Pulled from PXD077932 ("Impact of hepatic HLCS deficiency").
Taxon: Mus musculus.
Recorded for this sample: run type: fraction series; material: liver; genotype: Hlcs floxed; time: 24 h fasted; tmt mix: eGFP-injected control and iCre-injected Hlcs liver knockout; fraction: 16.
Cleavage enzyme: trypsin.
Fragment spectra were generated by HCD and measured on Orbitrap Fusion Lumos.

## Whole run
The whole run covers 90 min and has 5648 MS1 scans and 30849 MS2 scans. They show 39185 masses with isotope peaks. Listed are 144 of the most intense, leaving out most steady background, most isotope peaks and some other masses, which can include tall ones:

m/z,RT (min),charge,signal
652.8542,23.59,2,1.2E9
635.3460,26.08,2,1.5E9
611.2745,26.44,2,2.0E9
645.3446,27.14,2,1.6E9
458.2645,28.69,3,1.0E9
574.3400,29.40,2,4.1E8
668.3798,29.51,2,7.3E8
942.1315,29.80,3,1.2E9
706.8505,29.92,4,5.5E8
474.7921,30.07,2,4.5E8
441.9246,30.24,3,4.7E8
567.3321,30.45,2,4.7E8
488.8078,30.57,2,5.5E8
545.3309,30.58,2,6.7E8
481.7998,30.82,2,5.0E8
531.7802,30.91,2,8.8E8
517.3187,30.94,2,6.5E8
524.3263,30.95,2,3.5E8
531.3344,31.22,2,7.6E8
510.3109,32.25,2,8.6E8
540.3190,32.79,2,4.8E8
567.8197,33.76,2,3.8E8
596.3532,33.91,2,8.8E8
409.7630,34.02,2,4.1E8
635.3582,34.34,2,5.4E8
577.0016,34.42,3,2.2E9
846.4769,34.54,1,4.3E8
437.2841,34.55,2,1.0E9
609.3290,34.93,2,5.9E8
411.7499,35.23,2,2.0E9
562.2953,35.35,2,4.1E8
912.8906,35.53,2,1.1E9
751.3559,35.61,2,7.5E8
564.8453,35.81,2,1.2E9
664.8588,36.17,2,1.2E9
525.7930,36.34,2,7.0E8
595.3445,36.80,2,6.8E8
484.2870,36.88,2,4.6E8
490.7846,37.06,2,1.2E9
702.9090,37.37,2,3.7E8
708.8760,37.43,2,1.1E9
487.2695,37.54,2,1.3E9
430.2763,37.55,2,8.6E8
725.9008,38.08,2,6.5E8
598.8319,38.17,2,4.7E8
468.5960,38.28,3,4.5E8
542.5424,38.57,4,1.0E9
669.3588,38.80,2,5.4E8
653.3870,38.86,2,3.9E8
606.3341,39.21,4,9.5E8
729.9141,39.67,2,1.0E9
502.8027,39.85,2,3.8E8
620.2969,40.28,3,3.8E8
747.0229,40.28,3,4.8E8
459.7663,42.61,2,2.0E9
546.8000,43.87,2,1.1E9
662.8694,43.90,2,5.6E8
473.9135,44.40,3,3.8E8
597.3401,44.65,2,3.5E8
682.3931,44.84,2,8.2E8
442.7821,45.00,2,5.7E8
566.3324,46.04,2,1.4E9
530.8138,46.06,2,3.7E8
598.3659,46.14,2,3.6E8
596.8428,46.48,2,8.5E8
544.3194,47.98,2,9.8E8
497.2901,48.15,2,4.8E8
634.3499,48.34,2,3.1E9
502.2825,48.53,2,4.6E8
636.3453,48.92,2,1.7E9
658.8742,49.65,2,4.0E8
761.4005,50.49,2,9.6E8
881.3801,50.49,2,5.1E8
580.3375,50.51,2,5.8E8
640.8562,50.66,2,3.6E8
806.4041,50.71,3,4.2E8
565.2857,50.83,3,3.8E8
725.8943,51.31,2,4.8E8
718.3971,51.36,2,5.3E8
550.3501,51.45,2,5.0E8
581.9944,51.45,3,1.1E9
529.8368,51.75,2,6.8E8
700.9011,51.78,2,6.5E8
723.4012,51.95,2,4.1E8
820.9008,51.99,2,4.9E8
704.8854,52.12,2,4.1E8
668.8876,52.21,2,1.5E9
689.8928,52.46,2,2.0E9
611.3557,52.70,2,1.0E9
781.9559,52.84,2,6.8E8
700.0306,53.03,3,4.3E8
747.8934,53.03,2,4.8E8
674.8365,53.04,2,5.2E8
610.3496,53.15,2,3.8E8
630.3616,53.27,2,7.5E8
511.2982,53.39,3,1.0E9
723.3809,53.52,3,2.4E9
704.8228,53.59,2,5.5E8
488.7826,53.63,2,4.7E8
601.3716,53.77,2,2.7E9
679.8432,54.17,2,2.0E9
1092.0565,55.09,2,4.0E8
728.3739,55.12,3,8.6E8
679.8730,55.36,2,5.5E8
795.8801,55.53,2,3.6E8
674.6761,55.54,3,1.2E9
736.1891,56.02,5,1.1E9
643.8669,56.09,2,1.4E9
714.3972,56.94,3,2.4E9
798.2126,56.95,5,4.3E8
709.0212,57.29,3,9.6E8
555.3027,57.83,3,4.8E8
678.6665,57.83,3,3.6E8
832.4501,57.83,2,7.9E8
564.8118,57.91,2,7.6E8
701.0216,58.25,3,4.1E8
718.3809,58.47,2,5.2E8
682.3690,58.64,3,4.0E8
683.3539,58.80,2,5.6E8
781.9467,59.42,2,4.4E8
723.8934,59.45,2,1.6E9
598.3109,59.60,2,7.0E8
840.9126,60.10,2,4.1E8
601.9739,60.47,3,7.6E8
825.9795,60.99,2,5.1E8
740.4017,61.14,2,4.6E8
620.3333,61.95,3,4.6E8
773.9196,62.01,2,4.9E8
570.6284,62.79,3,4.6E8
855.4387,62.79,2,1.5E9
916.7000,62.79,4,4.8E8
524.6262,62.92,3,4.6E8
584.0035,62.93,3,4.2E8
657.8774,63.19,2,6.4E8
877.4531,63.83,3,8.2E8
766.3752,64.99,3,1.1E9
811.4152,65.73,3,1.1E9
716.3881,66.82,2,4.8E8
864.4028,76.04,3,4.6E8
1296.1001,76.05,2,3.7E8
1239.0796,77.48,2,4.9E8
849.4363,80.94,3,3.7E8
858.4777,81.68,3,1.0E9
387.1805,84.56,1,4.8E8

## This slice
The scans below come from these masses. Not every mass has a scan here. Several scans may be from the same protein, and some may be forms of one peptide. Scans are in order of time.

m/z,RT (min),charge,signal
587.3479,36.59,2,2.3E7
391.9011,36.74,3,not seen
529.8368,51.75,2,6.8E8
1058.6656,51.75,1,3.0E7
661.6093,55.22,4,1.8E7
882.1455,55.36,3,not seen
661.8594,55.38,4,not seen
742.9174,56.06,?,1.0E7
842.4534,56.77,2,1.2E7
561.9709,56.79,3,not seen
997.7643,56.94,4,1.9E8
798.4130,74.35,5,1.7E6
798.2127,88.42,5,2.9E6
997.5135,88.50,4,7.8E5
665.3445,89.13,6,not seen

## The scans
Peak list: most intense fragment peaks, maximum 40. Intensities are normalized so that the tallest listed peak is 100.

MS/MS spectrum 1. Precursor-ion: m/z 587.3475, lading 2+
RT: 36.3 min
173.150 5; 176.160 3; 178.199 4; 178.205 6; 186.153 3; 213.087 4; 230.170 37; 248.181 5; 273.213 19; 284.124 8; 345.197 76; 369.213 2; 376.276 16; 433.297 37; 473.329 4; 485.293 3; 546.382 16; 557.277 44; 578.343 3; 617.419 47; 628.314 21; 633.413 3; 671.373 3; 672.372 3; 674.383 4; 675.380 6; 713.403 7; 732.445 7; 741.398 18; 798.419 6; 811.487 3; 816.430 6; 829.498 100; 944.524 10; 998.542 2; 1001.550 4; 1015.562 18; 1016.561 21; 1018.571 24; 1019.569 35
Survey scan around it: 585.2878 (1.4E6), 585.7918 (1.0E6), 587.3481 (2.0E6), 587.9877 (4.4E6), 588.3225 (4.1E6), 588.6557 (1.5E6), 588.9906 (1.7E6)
What each peak is: 376.28: y1, 433.30: y2, 546.38: y3, 617.42: y4, 732.45: y5, 829.50: y6, 345.20: b1, 557.28: b3, 628.31: b4, 741.40: b5, 798.42: b6, 811.49: y6-H2O, 713.40: a5, 578.34: p-H2O 2+, 213.09: PD internal, 284.12: PDA internal, 230.17: cleaved tag
Candidate sequences:
  [+229.1629]-DPDAIGK[+229.1629] | 0.99

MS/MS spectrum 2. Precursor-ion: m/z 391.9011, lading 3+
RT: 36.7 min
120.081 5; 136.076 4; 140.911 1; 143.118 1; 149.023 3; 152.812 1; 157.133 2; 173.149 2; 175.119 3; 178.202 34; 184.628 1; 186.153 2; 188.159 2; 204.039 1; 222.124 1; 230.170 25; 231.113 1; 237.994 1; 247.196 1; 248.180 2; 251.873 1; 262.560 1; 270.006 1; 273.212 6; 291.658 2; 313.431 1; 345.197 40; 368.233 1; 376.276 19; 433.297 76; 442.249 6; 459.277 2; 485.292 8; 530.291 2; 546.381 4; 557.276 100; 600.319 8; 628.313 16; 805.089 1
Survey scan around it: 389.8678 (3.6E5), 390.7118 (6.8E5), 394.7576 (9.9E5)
Same neutral mass as scan 1, at another charge and at about the same time. Recurring here: that scan's b1, b3, b4, y1, y2 and y3.
What each peak is: 376.28: y1, 433.30: y2, 546.38: y3, 345.20: b1, 442.25: b2, 557.28: b3, 628.31: b4, 600.32: a4, 230.17: cleaved tag
Candidate sequences:
  [+229.1629]-DPDAIGK[+229.1629] | 0.98

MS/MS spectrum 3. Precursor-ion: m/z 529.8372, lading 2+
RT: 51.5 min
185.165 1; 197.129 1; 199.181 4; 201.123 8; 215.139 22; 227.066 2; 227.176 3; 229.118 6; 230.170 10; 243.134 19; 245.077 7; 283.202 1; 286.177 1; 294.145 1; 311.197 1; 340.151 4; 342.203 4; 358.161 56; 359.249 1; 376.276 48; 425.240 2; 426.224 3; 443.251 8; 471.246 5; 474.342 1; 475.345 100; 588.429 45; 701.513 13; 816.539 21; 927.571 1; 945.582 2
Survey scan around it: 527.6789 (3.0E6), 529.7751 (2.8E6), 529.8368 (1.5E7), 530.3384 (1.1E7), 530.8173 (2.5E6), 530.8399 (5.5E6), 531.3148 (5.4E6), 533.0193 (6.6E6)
What each peak is: 376.28: y1, 475.35: y2, 588.43: y3, 701.51: y4, 816.54: y5, 945.58: y6, 243.13: b2, 358.16: b3, 471.25: b4, 359.25: y1-NH3, 927.57: y6-H2O, 340.15: b3-H2O, 215.14: a2, 443.25: a4, 199.18: LI-CO internal, 201.12: DL-CO internal, 227.07: ED-H2O internal, 227.18: LI internal, 229.12: DL internal, 245.08: ED internal, 342.20: DLI internal, 230.17: cleaved tag
Candidate sequences:
  LEDLIVK[+229.1629] | 0.99

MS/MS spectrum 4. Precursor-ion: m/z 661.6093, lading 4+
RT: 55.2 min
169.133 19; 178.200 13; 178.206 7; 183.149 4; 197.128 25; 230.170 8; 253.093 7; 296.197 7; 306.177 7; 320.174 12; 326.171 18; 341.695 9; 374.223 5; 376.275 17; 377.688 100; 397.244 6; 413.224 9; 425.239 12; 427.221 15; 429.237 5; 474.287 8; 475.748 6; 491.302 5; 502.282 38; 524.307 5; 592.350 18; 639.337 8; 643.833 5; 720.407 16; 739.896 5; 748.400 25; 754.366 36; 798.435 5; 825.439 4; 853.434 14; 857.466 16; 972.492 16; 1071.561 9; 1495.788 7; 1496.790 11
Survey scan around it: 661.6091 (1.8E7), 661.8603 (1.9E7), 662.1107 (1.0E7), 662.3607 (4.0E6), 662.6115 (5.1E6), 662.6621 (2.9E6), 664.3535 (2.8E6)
What each peak is: 376.28: y1, 491.30: y2, 592.35: y3, 720.41: y4, 857.47: y5, 429.24: y5 2+, 972.49: y6, 1071.56: y7, 1495.79: y11, 748.40: y11 2+, 374.22: b2, 502.28: b3, 639.34: b4, 320.17: b4 2+, 754.37: b5, 377.69: b5 2+, 853.43: b6, 427.22: b6 2+, 475.75: b7 2+, 474.29: a3, 825.44: a6, 169.13: VP-CO internal, 197.13: VP internal, 253.09: HD internal, 296.20: VPV internal, 326.17: PLD internal, 425.24: VPLD internal, 524.31: PLDVV internal, 230.17: cleaved tag, 1496.79: y11 13C
Candidate sequences:
  [+229.1629]-GSQHDVPVVPLDVVDHQTDK[+229.1629] | 0.99

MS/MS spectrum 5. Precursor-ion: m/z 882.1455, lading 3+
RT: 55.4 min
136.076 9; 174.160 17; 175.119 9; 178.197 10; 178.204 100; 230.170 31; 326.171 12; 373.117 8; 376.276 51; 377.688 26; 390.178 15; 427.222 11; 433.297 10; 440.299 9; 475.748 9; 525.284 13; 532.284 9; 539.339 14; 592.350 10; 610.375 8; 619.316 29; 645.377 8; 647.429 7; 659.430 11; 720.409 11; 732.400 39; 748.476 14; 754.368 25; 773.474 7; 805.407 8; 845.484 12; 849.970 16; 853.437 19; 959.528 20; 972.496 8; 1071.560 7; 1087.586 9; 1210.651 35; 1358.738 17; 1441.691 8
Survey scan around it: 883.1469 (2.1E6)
What each peak is: 376.28: y1, 592.35: y3, 720.41: y4, 972.50: y6, 1071.56: y7, 754.37: b5, 377.69: b5 2+, 853.44: b6, 427.22: b6 2+, 475.75: b7 2+, 525.28: b8 2+, 326.17: PLD internal, 230.17: cleaved tag
Candidate sequences:
  [+229.1629]-GSQHDVPVVPLDVVDHQTDK[+229.1629] selected as M+1 | 0.99

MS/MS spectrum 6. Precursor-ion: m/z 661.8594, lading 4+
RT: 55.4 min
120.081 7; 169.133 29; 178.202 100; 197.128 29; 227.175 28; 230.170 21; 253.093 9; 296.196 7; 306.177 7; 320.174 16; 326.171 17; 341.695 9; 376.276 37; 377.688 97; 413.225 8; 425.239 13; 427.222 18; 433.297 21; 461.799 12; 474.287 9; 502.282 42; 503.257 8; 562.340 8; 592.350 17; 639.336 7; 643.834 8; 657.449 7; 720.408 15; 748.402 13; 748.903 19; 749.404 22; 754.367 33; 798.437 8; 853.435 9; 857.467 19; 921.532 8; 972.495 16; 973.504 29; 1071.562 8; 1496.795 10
What each peak is: 376.28: y1, 592.35: y3, 720.41: y4, 857.47: y5, 972.50: y6, 1071.56: y7, 748.40: y11 2+, 502.28: b3, 639.34: b4, 320.17: b4 2+, 754.37: b5, 377.69: b5 2+, 853.44: b6, 427.22: b6 2+, 474.29: a3, 169.13: VP-CO internal, 197.13: VP internal, 253.09: HD internal, 296.20: VPV internal, 326.17: PLD internal, 425.24: VPLD internal, 230.17: cleaved tag, 748.90: y11 2+ 13C, 749.40: y11 2+ 13C2, 973.50: y6 13C
Candidate sequences:
  [+229.1629]-GSQHDVPVVPLDVVDHQTDK[+229.1629] selected as M+1 | 0.99

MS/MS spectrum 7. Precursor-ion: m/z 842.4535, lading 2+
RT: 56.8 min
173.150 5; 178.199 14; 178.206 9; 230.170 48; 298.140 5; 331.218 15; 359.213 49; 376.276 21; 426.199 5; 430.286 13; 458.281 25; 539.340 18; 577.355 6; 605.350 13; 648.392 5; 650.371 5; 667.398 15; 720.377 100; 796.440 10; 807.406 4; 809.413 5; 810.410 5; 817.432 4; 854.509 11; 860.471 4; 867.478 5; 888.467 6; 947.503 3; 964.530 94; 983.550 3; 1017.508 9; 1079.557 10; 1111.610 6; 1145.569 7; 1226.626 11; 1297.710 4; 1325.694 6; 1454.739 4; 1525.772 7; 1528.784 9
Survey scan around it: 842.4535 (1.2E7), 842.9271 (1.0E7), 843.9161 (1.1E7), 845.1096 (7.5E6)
What each peak is: 376.28: y1, 539.34: y2, 667.40: y3, 796.44: y4, 867.48: y5, 964.53: y6, 1079.56: y7, 1226.63: y8, 1325.69: y9, 359.21: b1, 458.28: b2, 605.35: b3, 720.38: b4, 817.43: b5, 888.47: b6, 1017.51: b7, 1145.57: b8, 650.37: y3-NH3, 947.50: y6-NH3, 331.22: a1, 430.29: a2, 577.36: a3, 860.47: a6, 298.14: PAE internal, 426.20: PAEQ internal, 230.17: cleaved tag
Candidate sequences:
  [+229.1629]-EVFDPAEQYK[+229.1629] | 0.99

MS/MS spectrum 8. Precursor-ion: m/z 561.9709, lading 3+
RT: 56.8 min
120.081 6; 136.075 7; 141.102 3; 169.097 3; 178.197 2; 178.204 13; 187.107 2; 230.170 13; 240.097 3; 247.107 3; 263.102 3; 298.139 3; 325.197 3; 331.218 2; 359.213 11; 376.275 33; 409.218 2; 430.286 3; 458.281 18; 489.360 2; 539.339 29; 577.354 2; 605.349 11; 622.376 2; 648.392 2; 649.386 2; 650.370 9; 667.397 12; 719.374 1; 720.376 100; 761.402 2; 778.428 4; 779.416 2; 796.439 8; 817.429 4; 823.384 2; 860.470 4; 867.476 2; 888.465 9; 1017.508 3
Same neutral mass as scan 7, in a different charge state and at about the same time. The peaks in common include that scan's b5, b6, b7, y1, y2, y3, y4 and y5.
What each peak is: 376.28: y1, 539.34: y2, 667.40: y3, 796.44: y4, 867.48: y5, 359.21: b1, 458.28: b2, 605.35: b3, 720.38: b4, 817.43: b5, 888.47: b6, 1017.51: b7, 649.39: y3-H2O, 650.37: y3-NH3, 778.43: y4-H2O, 779.42: y4-NH3, 331.22: a1, 430.29: a2, 577.35: a3, 860.47: a6, 141.10: PA-CO internal, 169.10: PA internal, 263.10: FD internal, 298.14: PAE internal, 120.08: immonium F, 136.08: immonium Y, 230.17: cleaved tag
Candidate sequences:
  [+229.1629]-EVFDPAEQYK[+229.1629] | 0.99

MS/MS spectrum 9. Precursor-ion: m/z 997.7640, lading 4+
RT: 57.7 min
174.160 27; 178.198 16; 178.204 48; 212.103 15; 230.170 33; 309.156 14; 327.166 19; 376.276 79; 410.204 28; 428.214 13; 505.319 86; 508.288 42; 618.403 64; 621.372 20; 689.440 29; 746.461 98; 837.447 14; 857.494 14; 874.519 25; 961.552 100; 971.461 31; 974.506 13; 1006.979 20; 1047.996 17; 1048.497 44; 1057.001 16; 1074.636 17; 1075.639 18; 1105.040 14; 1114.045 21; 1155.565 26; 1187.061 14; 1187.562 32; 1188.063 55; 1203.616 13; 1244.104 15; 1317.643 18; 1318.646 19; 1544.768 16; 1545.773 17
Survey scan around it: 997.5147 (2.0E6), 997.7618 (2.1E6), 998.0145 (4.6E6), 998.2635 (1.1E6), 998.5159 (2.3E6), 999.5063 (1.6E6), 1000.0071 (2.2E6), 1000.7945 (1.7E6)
What each peak is: 376.28: y1, 505.32: y2, 618.40: y3, 689.44: y4, 746.46: y5, 874.52: y6, 961.55: y7, 1074.64: y8, 1187.56: b21 2+, 1244.10: b22 2+, 857.49: y6-NH3, 309.16: PTQ-H2O internal, 327.17: PTQ internal, 428.21: PTQT internal, 230.17: cleaved tag, 1075.64: y8 13C, 1188.06: b21 2+ 13C
Candidate sequences:
  [+229.1629]-SHAISEHVEDAGVHSGDATLMLPTQTISQGAIEK[+229.1629] | 0.90

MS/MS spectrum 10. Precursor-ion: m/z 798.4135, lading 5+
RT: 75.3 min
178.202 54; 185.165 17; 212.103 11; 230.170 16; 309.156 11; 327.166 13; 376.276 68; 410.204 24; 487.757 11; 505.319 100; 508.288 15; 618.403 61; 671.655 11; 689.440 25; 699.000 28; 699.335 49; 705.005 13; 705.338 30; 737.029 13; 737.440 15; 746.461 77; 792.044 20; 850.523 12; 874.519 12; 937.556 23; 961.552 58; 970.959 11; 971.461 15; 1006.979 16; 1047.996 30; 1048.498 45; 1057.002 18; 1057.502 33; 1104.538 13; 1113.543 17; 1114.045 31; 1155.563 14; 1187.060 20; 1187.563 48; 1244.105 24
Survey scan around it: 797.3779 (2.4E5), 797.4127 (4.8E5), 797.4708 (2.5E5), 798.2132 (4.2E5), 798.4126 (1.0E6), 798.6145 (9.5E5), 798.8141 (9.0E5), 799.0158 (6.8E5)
The same neutral mass as scan 9, in a different charge state, but 18 min later. Shared peaks include that scan's b22 2+, y1, y2, y3, y4, y5, y6 and y7.
What each peak is: 376.28: y1, 505.32: y2, 618.40: y3, 689.44: y4, 746.46: y5, 874.52: y6, 961.55: y7, 1187.56: b21 2+, 792.04: b21 3+, 1244.11: b22 2+, 309.16: PTQ-H2O internal, 327.17: PTQ internal, 230.17: cleaved tag
Candidate sequences:
  [+229.1629]-SHAISEHVEDAGVHSGDATLMLPTQTISQGAIEK[+229.1629] | 0.90

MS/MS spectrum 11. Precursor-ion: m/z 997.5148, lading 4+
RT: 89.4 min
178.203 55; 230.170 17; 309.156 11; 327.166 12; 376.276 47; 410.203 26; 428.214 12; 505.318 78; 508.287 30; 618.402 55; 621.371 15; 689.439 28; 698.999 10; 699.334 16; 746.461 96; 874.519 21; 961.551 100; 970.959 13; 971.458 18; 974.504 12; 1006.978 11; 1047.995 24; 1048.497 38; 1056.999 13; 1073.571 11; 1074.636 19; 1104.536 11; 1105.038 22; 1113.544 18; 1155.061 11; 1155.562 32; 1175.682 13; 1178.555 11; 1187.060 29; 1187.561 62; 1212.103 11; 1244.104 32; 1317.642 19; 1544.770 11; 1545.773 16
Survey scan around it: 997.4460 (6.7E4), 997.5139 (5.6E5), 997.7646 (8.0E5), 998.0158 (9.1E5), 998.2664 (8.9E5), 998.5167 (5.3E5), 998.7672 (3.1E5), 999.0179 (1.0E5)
Relative to scan 9, this peptide measures about 1.00 Da lighter. The peaks in common include scan 9's y1, y2, y3, y4, y5, y6, y7 and y8. Moved by the same mass, divided by the ion's charge: scan 9's b21 2+ to 1187.06 (b23 2+ here).
What each peak is: 376.28: y1, 505.32: y2, 618.40: y3, 689.44: y4, 746.46: y5, 874.52: y6, 961.55: y7, 1074.64: y8, 1175.68: y9, 508.29: b5, 621.37: b6, 974.50: b9, 1073.57: b10, 1317.64: b12, 1544.77: b15, 970.96: b19 2+, 1057.00: b21 2+, 1113.54: b22 2+, 1187.06: b23 2+, 1048.00: b21-H2O 2+, 1104.54: b22-H2O 2+, 309.16: PTQ-H2O internal, 327.17: PTQ internal, 428.21: PTQT internal, 230.17: cleaved tag, 971.46: b19 2+ 13C, 1048.50: b21-H2O 2+ 13C, 1105.04: b22-H2O 2+ 13C, 1187.56: b23 2+ 13C, 1545.77: b15 13C
Candidate sequences:
  VISHAISEHVEDAGVHSGDATLM[+15.9949]LPTQTISQGAIEK[+229.1629] | 0.98

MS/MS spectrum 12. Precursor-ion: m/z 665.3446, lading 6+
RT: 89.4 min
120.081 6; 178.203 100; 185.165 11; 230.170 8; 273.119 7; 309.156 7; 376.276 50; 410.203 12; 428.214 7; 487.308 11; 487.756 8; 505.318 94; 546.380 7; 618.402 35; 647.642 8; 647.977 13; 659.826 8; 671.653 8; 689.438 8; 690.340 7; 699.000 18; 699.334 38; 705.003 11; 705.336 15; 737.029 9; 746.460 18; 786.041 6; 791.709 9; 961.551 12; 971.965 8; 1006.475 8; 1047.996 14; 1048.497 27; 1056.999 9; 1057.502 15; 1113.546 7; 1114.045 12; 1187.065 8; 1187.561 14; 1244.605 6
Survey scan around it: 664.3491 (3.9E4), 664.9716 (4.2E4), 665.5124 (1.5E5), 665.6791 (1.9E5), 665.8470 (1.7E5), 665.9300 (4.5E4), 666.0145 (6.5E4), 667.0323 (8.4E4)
Same neutral mass as scan 11, at another charge and at about the same time. Recurring here: that scan's b22 2+, b23 2+, y1, y2, y3, y4, y5 and y7.
What each peak is: 376.28: y1, 505.32: y2, 618.40: y3, 689.44: y4, 746.46: y5, 961.55: y7, 487.76: b9 2+, 647.64: b19 3+, 1006.48: b20 2+, 1057.00: b21 2+, 705.00: b21 3+, 1113.55: b22 2+, 1187.07: b23 2+, 791.71: b23 3+, 487.31: y2-H2O, 1048.00: b21-H2O 2+, 185.17: a2, 273.12: SQG internal, 428.21: PTQT internal, 230.17: cleaved tag, 647.98: b19 3+ 13C, 705.34: b21 3+ 13C, 1048.50: b21-H2O 2+ 13C, 1057.50: b21 2+ 13C, 1114.05: b22 2+ 13C, 1187.56: b23 2+ 13C
Candidate sequences:
  VISHAISEHVEDAGVHSGDATLM[+15.9949]LPTQTISQGAIEK[+229.1629] | 0.90

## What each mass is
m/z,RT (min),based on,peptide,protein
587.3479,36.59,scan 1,[+229.1629]-DPDAIGK[+229.1629],Casp6
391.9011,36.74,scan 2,[+229.1629]-DPDAIGK[+229.1629],Casp6
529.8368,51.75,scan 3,LEDLIVK[+229.1629],Acat1
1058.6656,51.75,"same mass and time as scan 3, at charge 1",LEDLIVK[+229.1629],Acat1
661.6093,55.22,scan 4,[+229.1629]-GSQHDVPVVPLDVVDHQTDK[+229.1629],Casp6
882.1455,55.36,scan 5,[+229.1629]-GSQHDVPVVPLDVVDHQTDK[+229.1629] selected as M+1,Casp6
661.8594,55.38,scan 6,[+229.1629]-GSQHDVPVVPLDVVDHQTDK[+229.1629] selected as M+1,Casp6
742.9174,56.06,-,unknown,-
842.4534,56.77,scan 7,[+229.1629]-EVFDPAEQYK[+229.1629],Casp6
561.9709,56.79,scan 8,[+229.1629]-EVFDPAEQYK[+229.1629],Casp6
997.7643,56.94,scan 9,[+229.1629]-SHAISEHVEDAGVHSGDATLMLPTQTISQGAIEK[+229.1629],Cps1
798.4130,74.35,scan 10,[+229.1629]-SHAISEHVEDAGVHSGDATLMLPTQTISQGAIEK[+229.1629],Cps1
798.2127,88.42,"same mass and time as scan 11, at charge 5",VISHAISEHVEDAGVHSGDATLM[+15.9949]LPTQTISQGAIEK[+229.1629],Cps1
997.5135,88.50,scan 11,VISHAISEHVEDAGVHSGDATLM[+15.9949]LPTQTISQGAIEK[+229.1629],Cps1
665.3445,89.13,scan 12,VISHAISEHVEDAGVHSGDATLM[+15.9949]LPTQTISQGAIEK[+229.1629],Cps1

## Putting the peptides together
- Scans 1, 2, 4, 5, 6, 7 and 8: 3 peptides of Caspase-6 (Casp6, Q99M47). These scans cover residues 12-21, 148-167 and 248-254 of its 276 residues.
- Scans 9, 10, 11 and 12: 2 peptides of Carbamoyl-phosphate synthase [ammonia], mitochondrial (Cps1, Q8C196). These scans cover residues 1187-1222 of its 1500 residues.